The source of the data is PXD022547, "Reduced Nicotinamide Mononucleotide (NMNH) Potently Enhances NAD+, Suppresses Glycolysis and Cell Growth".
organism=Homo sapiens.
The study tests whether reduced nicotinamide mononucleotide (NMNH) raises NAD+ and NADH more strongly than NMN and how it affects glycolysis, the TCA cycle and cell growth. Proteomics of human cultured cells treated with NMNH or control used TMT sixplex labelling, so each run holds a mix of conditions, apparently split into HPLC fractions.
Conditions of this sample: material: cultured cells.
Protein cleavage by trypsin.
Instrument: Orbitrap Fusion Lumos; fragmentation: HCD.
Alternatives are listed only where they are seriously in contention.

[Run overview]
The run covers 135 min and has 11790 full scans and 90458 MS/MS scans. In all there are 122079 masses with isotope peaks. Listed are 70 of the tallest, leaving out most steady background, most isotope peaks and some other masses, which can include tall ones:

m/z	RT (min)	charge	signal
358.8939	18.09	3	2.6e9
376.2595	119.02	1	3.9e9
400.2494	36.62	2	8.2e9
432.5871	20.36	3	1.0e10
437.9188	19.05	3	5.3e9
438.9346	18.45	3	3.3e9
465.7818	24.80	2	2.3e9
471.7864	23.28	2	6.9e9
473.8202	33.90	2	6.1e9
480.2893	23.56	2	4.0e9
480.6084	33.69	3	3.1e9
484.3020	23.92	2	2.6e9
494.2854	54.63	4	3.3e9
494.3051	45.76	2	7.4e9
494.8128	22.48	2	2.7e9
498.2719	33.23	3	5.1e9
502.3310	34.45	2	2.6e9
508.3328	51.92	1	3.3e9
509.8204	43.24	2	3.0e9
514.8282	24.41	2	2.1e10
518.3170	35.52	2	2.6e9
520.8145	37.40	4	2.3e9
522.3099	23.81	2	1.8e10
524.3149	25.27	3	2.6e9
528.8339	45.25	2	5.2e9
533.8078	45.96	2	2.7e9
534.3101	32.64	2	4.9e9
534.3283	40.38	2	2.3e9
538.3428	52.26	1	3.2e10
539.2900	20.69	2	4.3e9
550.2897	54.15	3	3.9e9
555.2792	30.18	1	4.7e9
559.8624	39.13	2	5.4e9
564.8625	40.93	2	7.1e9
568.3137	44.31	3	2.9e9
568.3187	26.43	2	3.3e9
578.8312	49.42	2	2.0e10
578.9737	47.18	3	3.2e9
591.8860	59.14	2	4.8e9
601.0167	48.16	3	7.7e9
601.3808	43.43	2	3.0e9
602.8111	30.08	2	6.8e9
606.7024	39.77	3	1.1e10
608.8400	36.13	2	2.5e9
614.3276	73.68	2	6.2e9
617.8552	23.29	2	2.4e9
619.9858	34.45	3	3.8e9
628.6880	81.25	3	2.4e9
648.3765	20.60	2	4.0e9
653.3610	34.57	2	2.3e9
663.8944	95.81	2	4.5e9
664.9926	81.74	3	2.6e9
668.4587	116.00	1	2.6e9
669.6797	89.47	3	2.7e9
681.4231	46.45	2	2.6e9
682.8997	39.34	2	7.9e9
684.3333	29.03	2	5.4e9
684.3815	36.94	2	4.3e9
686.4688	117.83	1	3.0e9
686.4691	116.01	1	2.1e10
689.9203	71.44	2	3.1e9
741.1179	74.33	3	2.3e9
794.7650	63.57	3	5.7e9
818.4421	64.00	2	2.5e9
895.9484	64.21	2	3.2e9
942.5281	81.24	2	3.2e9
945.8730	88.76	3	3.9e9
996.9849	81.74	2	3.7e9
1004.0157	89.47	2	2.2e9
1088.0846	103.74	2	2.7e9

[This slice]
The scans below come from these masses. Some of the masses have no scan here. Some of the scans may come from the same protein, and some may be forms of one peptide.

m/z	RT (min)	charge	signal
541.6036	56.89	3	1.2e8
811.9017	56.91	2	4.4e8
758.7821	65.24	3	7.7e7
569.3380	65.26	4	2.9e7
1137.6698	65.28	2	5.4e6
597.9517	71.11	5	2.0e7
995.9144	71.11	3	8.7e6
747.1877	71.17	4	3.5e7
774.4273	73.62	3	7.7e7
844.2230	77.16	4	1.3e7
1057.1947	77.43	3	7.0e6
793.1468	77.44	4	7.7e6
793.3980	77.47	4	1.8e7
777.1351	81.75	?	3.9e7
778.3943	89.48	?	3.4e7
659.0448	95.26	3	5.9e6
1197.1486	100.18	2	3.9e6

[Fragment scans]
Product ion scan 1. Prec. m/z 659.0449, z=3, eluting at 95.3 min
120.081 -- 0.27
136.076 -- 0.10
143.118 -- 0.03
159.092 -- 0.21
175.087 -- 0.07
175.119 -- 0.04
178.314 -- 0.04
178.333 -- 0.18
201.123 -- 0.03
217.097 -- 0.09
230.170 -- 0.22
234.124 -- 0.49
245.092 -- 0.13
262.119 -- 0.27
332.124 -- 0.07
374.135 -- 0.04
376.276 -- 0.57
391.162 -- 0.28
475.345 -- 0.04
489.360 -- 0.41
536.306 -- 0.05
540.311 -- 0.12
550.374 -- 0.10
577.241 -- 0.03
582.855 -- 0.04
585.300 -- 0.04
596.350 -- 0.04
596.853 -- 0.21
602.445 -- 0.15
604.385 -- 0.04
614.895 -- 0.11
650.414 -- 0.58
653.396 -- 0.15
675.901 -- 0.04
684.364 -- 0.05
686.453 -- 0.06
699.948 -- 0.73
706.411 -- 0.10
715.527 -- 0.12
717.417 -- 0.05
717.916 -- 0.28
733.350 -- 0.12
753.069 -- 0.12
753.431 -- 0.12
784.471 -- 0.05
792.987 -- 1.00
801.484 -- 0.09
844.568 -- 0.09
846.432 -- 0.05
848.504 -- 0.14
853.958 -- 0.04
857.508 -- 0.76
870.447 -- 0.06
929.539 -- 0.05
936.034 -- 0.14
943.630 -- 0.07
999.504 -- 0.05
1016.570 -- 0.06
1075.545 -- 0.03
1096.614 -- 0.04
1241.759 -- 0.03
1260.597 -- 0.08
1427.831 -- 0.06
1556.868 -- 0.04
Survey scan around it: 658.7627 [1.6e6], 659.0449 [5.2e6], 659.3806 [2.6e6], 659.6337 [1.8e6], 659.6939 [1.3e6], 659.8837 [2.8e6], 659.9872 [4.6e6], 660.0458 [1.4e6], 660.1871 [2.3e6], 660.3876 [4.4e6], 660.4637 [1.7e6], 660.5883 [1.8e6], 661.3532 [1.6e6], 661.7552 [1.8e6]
Top candidate: NFEWVAERVELLLK(+229.16)
Confidence: near certain, 99%
What each peak is:
ion	m/z
y1	376.276
y2	489.360
y3	602.445
y4	715.527
y5	844.568
y7++	550.374
y8++	614.895
y9++	650.414
y10++	699.948
y11++	792.987
y12++	857.508
b2	262.119
b3	391.162
b4	577.241
b10	1260.597
y11-NH3++	784.471
y12-H2O++	848.504
b2-NH3	245.092
b3-NH3	374.135
a2	234.124
immonium F	120.081
immonium W	159.092
cleaved tag	230.170

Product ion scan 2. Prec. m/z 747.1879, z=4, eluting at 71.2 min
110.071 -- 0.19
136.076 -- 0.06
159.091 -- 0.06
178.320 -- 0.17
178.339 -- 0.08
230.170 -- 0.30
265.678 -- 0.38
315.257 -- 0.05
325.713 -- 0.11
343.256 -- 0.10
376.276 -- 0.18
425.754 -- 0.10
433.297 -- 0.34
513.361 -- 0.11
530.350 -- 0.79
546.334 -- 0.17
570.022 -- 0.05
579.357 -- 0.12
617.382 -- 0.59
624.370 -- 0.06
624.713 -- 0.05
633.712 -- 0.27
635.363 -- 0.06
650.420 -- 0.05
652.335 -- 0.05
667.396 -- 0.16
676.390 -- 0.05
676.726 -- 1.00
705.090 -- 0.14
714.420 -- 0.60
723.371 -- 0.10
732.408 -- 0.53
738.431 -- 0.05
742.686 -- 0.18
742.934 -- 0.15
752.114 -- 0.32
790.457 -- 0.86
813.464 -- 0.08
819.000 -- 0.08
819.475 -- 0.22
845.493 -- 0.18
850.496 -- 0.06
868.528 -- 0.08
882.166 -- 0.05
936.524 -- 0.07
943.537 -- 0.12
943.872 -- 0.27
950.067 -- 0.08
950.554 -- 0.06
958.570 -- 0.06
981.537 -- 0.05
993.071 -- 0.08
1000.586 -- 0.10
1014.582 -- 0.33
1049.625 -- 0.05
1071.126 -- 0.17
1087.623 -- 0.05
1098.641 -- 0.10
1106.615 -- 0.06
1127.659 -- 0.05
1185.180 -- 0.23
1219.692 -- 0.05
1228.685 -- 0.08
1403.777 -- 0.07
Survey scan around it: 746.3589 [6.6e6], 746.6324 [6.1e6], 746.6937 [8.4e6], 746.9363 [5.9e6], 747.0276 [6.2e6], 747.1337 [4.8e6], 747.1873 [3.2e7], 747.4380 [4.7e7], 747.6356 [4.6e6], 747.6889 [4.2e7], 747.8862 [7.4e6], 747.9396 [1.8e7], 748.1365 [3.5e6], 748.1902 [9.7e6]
Top candidate: (+229.16)-LYEGK(+229.16)TK(+229.16)EVYELLDSPGK(+229.16)
Confidence: near certain, 99%
What each peak is:
ion	m/z
y1	376.276
y2	433.297
y3	530.350
y3++	265.678
y4	617.382
y5	732.408
y6	845.493
y7	958.570
y8	1087.623
b1	343.256
b3	635.363
b8++	819.000
b8+++	546.334
b9++	868.528
b9+++	579.357
b10++	950.067
b10+++	633.712
b11++	1014.582
b11+++	676.726
b12++	1071.126
b12+++	714.420
b13++	1127.659
b13+++	752.114
b14++	1185.180
b14+++	790.457
b15+++	819.475
b15-H2O++	1219.692
a1	315.257
precursor-H2O++++	742.686
precursor-NH3++++	742.934
immonium Y	136.076
cleaved tag	230.170

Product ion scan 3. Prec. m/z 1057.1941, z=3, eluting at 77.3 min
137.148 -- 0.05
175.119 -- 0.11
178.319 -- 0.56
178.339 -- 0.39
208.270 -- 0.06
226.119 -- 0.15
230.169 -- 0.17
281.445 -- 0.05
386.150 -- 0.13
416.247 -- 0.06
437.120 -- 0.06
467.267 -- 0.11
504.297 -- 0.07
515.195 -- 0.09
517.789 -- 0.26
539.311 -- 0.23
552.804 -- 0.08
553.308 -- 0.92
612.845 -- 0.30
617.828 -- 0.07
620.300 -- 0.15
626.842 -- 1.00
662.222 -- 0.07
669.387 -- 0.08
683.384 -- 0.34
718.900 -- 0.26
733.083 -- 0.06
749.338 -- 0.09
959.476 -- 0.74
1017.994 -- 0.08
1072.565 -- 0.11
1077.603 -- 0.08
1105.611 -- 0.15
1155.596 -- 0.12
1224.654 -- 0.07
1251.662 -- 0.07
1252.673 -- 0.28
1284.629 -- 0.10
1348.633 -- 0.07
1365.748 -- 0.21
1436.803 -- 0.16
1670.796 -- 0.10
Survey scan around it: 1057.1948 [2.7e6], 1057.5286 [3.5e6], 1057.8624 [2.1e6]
Top candidate: (+229.16)-K(+229.16)C(+57.02)GETAFIAPQC(+57.02)EM(+15.99)IPIEWVC(+57.02)R
Confidence: near certain, 99%
What each peak is:
ion	m/z
y1	175.119
y4	620.300
y5	749.338
y7	959.476
y8	1072.565
y10	1348.633
b4++	467.267
b5++	517.789
b6	1105.611
b6++	553.308
b7	1252.673
b7++	626.842
b8	1365.748
b8++	683.384
b9	1436.803
b9++	718.900
y9-CH4SO	1155.596
b7-H2O++	617.828
PQ internal	226.119
PQC(+57.02) internal	386.150
PQC(+57.02)E internal	515.195
cleaved tag	230.169

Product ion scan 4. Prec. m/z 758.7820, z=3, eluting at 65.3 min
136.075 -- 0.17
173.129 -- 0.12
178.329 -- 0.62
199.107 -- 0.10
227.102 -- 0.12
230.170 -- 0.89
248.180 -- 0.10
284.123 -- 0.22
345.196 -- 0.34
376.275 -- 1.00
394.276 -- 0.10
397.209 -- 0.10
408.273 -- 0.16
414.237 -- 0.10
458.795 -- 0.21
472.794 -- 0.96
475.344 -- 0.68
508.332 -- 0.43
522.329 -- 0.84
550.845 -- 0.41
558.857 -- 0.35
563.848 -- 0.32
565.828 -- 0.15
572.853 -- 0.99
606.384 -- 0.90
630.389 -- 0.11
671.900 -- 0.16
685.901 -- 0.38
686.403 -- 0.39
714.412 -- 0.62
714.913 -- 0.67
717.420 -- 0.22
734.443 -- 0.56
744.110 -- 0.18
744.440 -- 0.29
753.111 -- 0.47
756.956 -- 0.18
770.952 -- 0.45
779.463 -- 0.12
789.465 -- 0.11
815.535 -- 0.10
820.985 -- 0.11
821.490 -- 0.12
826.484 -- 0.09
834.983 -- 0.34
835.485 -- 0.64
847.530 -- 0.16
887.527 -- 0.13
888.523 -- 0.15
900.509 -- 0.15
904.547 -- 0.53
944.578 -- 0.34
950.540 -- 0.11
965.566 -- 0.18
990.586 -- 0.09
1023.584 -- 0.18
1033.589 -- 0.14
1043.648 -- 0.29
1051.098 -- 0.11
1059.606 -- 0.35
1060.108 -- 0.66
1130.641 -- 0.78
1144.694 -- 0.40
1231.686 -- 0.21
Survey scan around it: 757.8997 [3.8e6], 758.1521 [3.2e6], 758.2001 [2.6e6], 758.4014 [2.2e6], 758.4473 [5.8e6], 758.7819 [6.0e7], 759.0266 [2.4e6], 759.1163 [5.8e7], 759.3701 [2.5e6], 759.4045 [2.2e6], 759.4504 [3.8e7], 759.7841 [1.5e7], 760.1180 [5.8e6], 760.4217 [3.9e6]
Top candidate: (+229.16)-DLK(+229.16)EVTPEGLQMVK(+229.16)
Confidence: near certain, 99%
What each peak is:
ion	m/z
y1	376.275
y2	475.344
y3	606.384
y4	734.443
y5	847.530
y6	904.547
y7	1033.589
y8	1130.641
y8++	565.828
y9	1231.686
y13++	965.566
b1	345.196
b3	815.535
b3++	408.273
b4	944.578
b4++	472.794
b5	1043.648
b5++	522.329
b6	1144.694
b6++	572.853
b8++	685.901
b9++	714.412
b10++	770.952
b11++	834.983
b12++	900.509
y4-NH3	717.420
y6-NH3	887.527
b6-H2O++	563.848
precursor-NH3+++	753.111
TP internal	199.107
PE internal	227.102
PEG internal	284.123
PEGL internal	397.209
cleaved tag	230.170
b8++ isotope	686.403
b9++ isotope	714.913
b11++ isotope	835.485
y6-NH3 isotope	888.523

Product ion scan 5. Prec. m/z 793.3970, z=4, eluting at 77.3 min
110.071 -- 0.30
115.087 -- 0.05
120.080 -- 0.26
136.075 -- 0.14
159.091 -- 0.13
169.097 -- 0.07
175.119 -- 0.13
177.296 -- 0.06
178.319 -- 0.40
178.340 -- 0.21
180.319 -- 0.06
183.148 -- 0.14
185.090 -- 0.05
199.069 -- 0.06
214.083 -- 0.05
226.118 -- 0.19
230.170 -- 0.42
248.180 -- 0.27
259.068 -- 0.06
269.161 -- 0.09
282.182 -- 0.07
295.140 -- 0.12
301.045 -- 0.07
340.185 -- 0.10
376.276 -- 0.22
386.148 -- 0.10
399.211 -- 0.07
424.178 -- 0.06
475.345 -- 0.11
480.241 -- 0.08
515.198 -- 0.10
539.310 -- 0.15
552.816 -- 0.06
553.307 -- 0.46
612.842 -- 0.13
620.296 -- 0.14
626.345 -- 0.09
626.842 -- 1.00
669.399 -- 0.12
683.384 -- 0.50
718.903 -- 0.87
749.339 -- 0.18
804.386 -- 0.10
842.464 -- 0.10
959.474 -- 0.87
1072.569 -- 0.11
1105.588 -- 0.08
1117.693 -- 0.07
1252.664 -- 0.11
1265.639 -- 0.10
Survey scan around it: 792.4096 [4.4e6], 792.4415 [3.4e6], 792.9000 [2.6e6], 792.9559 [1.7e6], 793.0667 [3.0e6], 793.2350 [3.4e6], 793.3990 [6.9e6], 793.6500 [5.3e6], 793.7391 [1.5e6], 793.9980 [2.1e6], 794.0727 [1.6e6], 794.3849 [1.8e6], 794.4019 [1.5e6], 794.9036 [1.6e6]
Top candidate: (+229.16)-K(+229.16)C(+57.02)GETAFIAPQC(+57.02)EM(+15.99)IPIEWVC(+57.02)R with an M+1 precursor
Confidence: very likely, 90%
What each peak is:
ion	m/z
y1	175.119
y4	620.296
y5	749.339
y7	959.474
y7++	480.241
y8	1072.569
b6++	553.307
b7	1252.664
b7++	626.842
b8++	683.384
b9++	718.903
AP internal	169.097
PQ internal	226.118
IAP internal	282.182
PIE internal	340.185
PQC(+57.02) internal	386.148
immonium F	120.080
immonium W	159.091
cleaved tag	230.170

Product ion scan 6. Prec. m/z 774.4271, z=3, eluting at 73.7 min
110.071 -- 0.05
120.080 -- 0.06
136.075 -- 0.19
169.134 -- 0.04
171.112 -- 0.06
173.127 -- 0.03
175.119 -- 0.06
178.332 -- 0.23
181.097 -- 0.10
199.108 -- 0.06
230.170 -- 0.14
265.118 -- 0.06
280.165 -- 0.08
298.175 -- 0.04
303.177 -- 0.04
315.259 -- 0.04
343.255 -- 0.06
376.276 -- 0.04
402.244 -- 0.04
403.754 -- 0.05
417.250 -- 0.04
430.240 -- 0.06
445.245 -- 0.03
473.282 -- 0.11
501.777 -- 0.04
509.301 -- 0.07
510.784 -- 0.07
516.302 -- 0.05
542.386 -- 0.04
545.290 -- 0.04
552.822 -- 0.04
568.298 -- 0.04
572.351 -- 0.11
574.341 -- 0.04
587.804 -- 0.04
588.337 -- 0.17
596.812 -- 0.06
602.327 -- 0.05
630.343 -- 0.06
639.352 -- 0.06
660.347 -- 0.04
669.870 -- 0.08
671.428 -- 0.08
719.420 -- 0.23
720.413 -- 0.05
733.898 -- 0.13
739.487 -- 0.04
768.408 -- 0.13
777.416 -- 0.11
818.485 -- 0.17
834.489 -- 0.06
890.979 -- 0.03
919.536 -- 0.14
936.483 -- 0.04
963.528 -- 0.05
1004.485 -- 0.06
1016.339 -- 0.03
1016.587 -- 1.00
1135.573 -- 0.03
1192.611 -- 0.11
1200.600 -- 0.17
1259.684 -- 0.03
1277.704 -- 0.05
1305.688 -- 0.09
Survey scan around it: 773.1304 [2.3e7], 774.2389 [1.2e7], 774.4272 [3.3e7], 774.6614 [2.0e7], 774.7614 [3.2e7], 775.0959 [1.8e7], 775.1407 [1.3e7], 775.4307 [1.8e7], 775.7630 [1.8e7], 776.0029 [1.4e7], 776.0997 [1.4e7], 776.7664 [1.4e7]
Top candidate: IK(+229.16)AEYEGDGIPTVFVAVAGR
Confidence: near certain, 99%
What each peak is:
ion	m/z
y1	175.119
y3	303.177
y4	402.244
y5	473.282
y6	572.351
y7	719.420
y8	818.485
y9	919.536
y10	1016.587
b3	542.386
b4	671.428
b5	834.489
b6	963.528
b7++	510.784
b8	1135.573
b8++	568.298
b9	1192.611
b9++	596.812
b10	1305.688
b7-H2O++	501.777
b9-H2O++	587.804
GI internal	171.112
PT-H2O internal	181.097
PT internal	199.108
PTV-H2O internal	280.165
PTV internal	298.175
VFVA internal	417.250
PTVF internal	445.245
immonium F	120.080
immonium Y	136.075
cleaved tag	230.170

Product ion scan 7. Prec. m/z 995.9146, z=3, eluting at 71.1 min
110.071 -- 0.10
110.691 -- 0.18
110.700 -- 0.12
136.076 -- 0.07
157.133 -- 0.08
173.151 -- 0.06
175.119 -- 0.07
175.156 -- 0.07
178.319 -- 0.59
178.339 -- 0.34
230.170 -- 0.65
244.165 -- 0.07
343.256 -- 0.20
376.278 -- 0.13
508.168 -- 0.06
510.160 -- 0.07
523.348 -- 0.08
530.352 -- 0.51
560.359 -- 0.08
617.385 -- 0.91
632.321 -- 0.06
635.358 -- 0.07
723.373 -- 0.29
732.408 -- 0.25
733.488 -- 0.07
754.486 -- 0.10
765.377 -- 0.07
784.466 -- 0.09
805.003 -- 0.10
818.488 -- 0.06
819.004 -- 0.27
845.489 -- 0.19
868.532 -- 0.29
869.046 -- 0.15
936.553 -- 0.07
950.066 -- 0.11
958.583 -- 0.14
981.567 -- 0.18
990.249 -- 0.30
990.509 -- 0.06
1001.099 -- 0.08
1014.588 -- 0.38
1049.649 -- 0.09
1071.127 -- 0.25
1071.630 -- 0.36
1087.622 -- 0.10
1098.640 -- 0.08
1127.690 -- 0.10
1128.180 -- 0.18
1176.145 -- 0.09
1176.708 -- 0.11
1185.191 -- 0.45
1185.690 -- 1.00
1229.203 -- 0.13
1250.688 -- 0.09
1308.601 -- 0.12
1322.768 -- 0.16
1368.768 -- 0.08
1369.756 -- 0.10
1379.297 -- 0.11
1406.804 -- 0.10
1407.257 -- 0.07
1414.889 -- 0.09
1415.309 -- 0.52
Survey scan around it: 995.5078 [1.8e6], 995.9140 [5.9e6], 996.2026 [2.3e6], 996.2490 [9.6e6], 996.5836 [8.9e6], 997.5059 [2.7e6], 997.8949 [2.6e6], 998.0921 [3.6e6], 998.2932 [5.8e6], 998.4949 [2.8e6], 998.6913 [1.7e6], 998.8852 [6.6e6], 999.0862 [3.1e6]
Same neutral mass as scan 2, in a different charge state and at about the same time. The peaks in common include that scan's b14++, y1, y3, y4, y5, y6, y7 and y8.
Top candidate: (+229.16)-LYEGK(+229.16)TK(+229.16)EVYELLDSPGK(+229.16)
Confidence: near certain, 99%
What each peak is:
ion	m/z
y1	376.278
y3	530.352
y4	617.385
y5	732.408
y6	845.489
y7	958.583
y8	1087.622
y9	1250.688
y15+++	784.466
b1	343.256
b3	635.358
b5	1049.649
b7++	754.486
b8++	819.004
b9++	868.532
b10++	950.066
b11++	1014.588
b12++	1071.127
b13++	1127.690
b14++	1185.191
precursor-NH3+++	990.249
immonium Y	136.076
cleaved tag	230.170
b12++ isotope	1071.630
b14++ isotope	1185.690

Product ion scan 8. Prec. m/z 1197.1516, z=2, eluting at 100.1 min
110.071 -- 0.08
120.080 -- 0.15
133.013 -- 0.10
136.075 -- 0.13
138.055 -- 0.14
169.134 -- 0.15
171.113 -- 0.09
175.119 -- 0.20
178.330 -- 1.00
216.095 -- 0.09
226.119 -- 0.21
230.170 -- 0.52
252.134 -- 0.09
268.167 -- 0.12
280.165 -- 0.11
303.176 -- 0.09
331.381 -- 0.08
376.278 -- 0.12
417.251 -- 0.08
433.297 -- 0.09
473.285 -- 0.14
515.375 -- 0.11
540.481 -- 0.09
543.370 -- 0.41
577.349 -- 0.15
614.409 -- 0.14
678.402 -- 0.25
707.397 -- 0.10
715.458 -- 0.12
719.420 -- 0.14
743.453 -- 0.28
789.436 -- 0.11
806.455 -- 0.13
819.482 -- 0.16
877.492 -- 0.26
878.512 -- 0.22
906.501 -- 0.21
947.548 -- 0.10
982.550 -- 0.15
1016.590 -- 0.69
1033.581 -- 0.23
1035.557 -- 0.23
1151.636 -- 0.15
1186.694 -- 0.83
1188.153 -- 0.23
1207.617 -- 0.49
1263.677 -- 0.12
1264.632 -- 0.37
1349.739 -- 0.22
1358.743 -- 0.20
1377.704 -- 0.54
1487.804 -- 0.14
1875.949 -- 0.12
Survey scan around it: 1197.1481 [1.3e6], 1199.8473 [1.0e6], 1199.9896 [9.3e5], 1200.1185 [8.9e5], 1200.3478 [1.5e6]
Compared with scan 6, the neutral mass is about 72.03 Da heavier. Shared peaks include scan 6's y1, y3, y5, y7 and y10. Moved by the same mass: that scan's b3 to 614.409, b4 to 743.453, b5 to 906.501, b6 to 1035.557, b8 to 1207.617.
Top candidate: (+229.16)-IK(+72.02)AEYEGDGIPTVFVAVAGR
Confidence: likely, 75%
What each peak is:
ion	m/z
y1	175.119
y3	303.176
y5	473.285
y7	719.420
y10	1016.590
y12	1186.694
y14	1358.743
y15	1487.804
b2	543.370
b3	614.409
b4	743.453
b5	906.501
b6	1035.557
b8	1207.617
b9	1264.632
b10	1377.704
a2	515.375
a4	715.458
precursor-H2O++	1188.153
GI internal	171.113
GIP internal	268.167
VFVA internal	417.251
immonium F	120.080
immonium Y	136.075
cleaved tag	230.170

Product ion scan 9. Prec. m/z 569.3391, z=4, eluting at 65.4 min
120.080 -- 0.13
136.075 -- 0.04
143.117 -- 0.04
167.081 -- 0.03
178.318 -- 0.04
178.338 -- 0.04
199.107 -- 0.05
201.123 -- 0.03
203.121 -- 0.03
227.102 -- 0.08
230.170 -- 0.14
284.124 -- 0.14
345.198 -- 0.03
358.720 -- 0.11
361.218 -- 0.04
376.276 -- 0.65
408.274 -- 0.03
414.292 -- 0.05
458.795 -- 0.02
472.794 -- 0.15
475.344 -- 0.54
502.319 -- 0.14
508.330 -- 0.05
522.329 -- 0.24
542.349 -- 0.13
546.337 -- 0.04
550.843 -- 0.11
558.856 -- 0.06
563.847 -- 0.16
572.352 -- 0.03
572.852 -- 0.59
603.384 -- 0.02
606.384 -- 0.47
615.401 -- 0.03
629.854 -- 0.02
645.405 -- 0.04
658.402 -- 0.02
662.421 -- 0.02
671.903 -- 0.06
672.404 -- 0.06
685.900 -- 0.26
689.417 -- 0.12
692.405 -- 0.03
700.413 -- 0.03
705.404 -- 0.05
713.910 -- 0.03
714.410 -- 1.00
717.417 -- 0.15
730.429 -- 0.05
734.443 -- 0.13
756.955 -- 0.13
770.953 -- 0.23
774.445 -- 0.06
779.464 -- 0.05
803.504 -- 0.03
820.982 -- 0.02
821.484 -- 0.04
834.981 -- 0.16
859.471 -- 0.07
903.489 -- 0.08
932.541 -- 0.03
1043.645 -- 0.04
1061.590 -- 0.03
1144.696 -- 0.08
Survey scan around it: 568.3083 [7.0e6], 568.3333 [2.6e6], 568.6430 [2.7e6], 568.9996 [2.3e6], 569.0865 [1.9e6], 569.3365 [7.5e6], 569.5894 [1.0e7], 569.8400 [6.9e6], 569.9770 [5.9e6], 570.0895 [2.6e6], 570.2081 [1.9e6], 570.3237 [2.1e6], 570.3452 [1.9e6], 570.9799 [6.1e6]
The same neutral mass as scan 4, in a different charge state and at about the same time. Shared peaks include that scan's b8++, b9++, b10++, b11++, y1, y2, y3 and y4.
Top candidate: (+229.16)-DLK(+229.16)EVTPEGLQMVK(+229.16)
Confidence: near certain, 99%
What each peak is:
ion	m/z
y1	376.276
y2	475.344
y3	606.384
y4	734.443
b1	345.198
b3++	408.274
b4++	472.794
b5	1043.645
b5++	522.329
b6	1144.696
b6++	572.852
b8++	685.900
b9++	714.410
b10++	770.953
b11++	834.981
y4-NH3	717.417
b6-H2O++	563.847
b9-H2O++	705.404
TP internal	199.107
VT internal	201.123
PE internal	227.102
PEG internal	284.124
cleaved tag	230.170

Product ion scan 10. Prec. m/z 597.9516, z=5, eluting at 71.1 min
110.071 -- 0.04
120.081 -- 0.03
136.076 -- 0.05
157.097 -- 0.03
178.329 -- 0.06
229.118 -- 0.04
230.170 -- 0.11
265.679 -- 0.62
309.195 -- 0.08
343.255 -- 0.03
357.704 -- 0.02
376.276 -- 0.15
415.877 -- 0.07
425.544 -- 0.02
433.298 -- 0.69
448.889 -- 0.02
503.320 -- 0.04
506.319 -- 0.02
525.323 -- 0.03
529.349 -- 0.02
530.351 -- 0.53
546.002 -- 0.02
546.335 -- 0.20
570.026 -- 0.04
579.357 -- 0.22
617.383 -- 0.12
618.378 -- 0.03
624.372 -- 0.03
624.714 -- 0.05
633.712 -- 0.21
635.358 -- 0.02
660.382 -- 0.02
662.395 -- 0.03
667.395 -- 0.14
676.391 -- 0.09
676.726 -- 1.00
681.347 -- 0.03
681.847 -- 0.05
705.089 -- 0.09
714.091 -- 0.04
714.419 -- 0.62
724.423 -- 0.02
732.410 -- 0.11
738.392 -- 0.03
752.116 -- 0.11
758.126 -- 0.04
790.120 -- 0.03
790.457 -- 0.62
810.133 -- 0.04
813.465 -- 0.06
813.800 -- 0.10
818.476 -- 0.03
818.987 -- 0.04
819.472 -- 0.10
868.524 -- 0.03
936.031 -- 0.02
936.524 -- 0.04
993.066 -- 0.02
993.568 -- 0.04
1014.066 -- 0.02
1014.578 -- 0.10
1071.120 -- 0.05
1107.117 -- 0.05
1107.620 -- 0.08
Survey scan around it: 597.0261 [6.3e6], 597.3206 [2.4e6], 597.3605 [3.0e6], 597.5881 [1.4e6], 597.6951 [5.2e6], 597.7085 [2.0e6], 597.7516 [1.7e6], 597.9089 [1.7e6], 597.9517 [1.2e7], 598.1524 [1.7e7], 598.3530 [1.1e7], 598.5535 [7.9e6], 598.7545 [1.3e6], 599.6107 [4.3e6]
The same neutral mass as scan 7, in a different charge state and at about the same time. The peaks in common include that scan's b3, b9++, b11++, b12++, y1, y3, y4 and y5.
Top candidate: (+229.16)-LYEGK(+229.16)TK(+229.16)EVYELLDSPGK(+229.16)
Confidence: near certain, 99%
What each peak is:
ion	m/z
y1	376.276
y2	433.298
y3	530.351
y3++	265.679
y4	617.383
y4++	309.195
y5	732.410
b1	343.255
b2	506.319
b3	635.358
b5++	525.323
b7+++	503.320
b8+++	546.335
b9++	868.524
b9+++	579.357
b10+++	633.712
b11++	1014.578
b11+++	676.726
b12++	1071.120
b12+++	714.419
b13+++	752.116
b14+++	790.457
b15+++	819.472
y5-H2O++	357.704
EV internal	229.118
immonium Y	136.076
cleaved tag	230.170

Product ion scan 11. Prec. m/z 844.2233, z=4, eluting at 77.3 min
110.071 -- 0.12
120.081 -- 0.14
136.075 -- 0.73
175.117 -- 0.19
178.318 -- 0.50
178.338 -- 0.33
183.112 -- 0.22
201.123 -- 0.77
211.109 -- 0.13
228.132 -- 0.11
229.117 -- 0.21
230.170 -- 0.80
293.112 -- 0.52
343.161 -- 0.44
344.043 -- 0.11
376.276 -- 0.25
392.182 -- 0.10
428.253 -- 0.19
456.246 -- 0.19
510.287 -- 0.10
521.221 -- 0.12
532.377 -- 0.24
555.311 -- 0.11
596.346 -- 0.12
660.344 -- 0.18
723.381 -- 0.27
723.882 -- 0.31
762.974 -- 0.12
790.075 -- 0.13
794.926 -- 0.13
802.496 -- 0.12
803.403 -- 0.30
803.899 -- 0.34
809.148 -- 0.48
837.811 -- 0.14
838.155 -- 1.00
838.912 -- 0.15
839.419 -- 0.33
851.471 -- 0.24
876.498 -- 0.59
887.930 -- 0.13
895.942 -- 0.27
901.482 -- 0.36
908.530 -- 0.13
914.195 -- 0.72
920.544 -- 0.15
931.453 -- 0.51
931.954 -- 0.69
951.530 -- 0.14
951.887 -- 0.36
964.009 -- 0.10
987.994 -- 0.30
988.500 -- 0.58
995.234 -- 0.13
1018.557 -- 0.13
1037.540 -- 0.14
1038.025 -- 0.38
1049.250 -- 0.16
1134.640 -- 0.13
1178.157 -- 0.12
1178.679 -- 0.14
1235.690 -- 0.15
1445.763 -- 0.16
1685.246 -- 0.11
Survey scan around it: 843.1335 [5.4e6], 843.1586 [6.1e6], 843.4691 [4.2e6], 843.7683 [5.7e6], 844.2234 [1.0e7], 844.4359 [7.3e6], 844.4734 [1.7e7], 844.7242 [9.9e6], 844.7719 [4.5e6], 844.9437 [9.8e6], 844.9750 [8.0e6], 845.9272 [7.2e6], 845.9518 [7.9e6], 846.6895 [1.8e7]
Top candidate: EVYELLDSPGK(+229.16)VLLQSK(+229.16)DQITAGNAAR
Confidence: very likely, 90%
What each peak is:
ion	m/z
y1	175.117
y7	660.344
y9	901.482
y13++	794.926
y14++	851.471
y19+++	809.148
y20+++	838.155
y21+++	876.498
y22+++	914.195
y23+++	951.887
y25+++	1049.250
b2	229.117
b3	392.182
b4	521.221
b2-H2O	211.109
a2	201.123
immonium Y	136.075
cleaved tag	230.170

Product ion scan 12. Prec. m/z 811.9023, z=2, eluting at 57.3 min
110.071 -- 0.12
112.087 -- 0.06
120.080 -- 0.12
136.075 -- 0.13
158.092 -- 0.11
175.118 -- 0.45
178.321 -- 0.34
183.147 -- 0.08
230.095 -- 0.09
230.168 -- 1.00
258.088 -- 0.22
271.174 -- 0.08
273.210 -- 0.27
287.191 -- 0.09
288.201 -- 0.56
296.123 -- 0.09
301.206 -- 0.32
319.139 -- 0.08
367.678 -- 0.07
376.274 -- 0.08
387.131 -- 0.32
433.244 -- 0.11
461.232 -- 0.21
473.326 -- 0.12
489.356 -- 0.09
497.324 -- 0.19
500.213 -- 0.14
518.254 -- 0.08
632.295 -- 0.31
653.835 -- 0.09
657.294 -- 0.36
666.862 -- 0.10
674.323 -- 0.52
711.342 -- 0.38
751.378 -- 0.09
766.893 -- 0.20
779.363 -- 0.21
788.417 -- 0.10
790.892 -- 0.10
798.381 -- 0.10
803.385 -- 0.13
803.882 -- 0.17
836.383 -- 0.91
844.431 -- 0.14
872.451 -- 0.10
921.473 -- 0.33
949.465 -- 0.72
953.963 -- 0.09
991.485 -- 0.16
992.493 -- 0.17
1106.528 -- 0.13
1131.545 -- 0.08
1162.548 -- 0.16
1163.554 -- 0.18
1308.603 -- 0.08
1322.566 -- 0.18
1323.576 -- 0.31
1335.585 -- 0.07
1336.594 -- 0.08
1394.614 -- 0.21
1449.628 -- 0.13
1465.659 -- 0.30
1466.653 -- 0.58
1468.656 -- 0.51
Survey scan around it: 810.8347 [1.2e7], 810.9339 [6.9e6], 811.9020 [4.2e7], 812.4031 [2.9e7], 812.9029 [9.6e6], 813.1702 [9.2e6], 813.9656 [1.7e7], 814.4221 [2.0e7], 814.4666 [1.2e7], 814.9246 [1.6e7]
Top candidate: (+229.16)-AC(+57.02)GNFGIPC(+57.02)ELR
Confidence: near certain, 99%
What each peak is:
ion	m/z
y1	175.118
y2	288.201
y5	674.323
y7	844.431
y8	991.485
y10	1162.548
y11	1322.566
b1	301.206
b2	461.232
b3	518.254
b4	632.295
b5	779.363
b6	836.383
b7	949.465
b10	1335.585
y1-NH3	158.092
y2-NH3	271.174
y5-NH3	657.294
a1	273.210
a2	433.244
a7	921.473
precursor-NH3++	803.385
PC(+57.02)-CO internal	230.095
PC(+57.02) internal	258.088
GNF internal	319.139
PC(+57.02)E internal	387.131
IPC(+57.02)E internal	500.213
immonium R-NH3	112.087
immonium F	120.080
cleaved tag	230.168
precursor-NH3++ isotope	803.882
y8 isotope	992.493
y10 isotope	1163.554
b10 isotope	1336.594

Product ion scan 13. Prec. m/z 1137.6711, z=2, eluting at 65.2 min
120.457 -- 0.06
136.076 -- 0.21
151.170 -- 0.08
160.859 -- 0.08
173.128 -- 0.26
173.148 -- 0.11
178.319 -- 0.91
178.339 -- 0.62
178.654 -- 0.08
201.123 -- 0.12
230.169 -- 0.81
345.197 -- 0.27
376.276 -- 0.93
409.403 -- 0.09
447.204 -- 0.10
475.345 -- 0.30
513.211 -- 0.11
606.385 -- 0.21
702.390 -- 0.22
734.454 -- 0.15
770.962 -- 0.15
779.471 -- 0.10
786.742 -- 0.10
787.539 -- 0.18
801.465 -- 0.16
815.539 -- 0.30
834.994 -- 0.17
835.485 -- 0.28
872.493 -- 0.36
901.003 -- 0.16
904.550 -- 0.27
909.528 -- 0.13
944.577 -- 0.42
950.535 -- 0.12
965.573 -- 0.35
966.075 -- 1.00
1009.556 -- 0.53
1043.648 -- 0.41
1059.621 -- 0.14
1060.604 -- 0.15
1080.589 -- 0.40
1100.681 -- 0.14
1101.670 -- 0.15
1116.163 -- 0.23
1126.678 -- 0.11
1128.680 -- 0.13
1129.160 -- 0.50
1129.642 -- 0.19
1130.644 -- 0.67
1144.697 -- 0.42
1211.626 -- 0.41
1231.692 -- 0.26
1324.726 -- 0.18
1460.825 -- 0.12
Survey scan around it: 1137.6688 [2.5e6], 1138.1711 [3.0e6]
The same neutral mass as scan 9, at another charge and at about the same time. Recurring here: scan 9's b1, b5, b6, y1, y2 and y3.
Top candidate: (+229.16)-DLK(+229.16)EVTPEGLQMVK(+229.16)
Confidence: near certain, 99%
What each peak is:
ion	m/z
y1	376.276
y2	475.345
y3	606.385
y6	904.550
y8	1130.644
y9	1231.692
y13++	965.573
b1	345.197
b3	815.539
b4	944.577
b5	1043.648
b6	1144.697
b6-H2O	1126.678
a3	787.539
precursor-NH3++	1129.160
VT-CO internal	173.128
VT internal	201.123
cleaved tag	230.169

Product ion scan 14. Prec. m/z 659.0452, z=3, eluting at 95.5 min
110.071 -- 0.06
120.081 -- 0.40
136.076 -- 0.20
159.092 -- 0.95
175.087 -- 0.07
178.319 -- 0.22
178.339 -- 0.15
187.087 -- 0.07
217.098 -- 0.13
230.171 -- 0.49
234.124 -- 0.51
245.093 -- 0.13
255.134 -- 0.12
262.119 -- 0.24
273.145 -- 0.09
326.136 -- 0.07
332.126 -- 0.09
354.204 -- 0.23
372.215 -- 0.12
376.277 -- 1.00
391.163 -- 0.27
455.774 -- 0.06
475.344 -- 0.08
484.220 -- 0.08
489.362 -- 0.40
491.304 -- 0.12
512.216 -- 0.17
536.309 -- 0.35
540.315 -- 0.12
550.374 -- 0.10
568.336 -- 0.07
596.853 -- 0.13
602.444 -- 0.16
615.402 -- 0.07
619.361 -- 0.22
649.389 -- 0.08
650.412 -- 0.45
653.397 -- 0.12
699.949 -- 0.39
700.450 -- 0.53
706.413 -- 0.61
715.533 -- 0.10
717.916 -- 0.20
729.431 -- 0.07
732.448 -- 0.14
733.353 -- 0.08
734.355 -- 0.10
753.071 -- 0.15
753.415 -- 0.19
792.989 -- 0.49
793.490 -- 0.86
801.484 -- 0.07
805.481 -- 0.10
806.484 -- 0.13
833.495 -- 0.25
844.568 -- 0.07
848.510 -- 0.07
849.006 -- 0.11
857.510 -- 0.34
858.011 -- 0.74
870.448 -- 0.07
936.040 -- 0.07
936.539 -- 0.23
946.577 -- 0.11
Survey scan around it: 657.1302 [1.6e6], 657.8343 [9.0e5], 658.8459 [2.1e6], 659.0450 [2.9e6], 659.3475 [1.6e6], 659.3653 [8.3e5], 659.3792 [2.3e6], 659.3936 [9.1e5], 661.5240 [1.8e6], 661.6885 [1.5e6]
Same precursor as scan 1 and at about the same time. Shared peaks include scan 1's y3, y4, y5, y7++, y9++, y10++, y11++ and y12++.
Top candidate: NFEWVAERVELLLK(+229.16)
Confidence: near certain, 99%
What each peak is:
ion	m/z
y1	376.277
y2	489.362
y3	602.444
y4	715.533
y5	844.568
y7++	550.374
y9++	650.412
y10++	699.949
y11++	792.989
y12++	857.510
b2	262.119
b3	391.163
y12-H2O++	848.510
y12-NH3++	849.006
b2-NH3	245.093
a2	234.124
immonium F	120.081
immonium W	159.092
cleaved tag	230.171
y10++ isotope	700.450
y11++ isotope	793.490

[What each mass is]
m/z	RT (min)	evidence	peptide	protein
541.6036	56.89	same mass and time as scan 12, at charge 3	(+229.16)-AC(+57.02)GNFGIPC(+57.02)ELR	PAICS
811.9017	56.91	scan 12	(+229.16)-AC(+57.02)GNFGIPC(+57.02)ELR	PAICS
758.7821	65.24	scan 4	(+229.16)-DLK(+229.16)EVTPEGLQMVK(+229.16)	PAICS
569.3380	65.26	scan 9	(+229.16)-DLK(+229.16)EVTPEGLQMVK(+229.16)	PAICS
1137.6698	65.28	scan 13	(+229.16)-DLK(+229.16)EVTPEGLQMVK(+229.16)	PAICS
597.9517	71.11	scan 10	(+229.16)-LYEGK(+229.16)TK(+229.16)EVYELLDSPGK(+229.16)	PAICS
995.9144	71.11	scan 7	(+229.16)-LYEGK(+229.16)TK(+229.16)EVYELLDSPGK(+229.16)	PAICS
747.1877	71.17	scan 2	(+229.16)-LYEGK(+229.16)TK(+229.16)EVYELLDSPGK(+229.16)	PAICS
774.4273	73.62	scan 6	IK(+229.16)AEYEGDGIPTVFVAVAGR	PAICS
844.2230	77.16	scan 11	EVYELLDSPGK(+229.16)VLLQSK(+229.16)DQITAGNAAR	PAICS
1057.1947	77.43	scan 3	(+229.16)-K(+229.16)C(+57.02)GETAFIAPQC(+57.02)EM(+15.99)IPIEWVC(+57.02)R	PAICS
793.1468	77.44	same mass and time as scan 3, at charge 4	(+229.16)-K(+229.16)C(+57.02)GETAFIAPQC(+57.02)EM(+15.99)IPIEWVC(+57.02)R	PAICS
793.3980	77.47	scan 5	(+229.16)-K(+229.16)C(+57.02)GETAFIAPQC(+57.02)EM(+15.99)IPIEWVC(+57.02)R with an M+1 precursor	PAICS
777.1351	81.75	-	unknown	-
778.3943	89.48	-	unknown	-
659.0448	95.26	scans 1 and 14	NFEWVAERVELLLK(+229.16)	PAICS
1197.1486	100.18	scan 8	(+229.16)-IK(+72.02)AEYEGDGIPTVFVAVAGR (uncertain)	PAICS, if the peptide is right

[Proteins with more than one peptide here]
- Scans 1, 2, 3, 4, 5, 6, 7, 9, 10, 11, 12, 13 and 14: 7 peptides of Bifunctional phosphoribosylaminoimidazole carboxylase/phosphoribosylaminoimidazole succinocarboxamide synthetase (PAICS, P22234). These scans cover residues 13-46, 80-101, 233-246, 248-261, 287-298 and 312-331 of its 425 residues. Scan 8 may belong here too.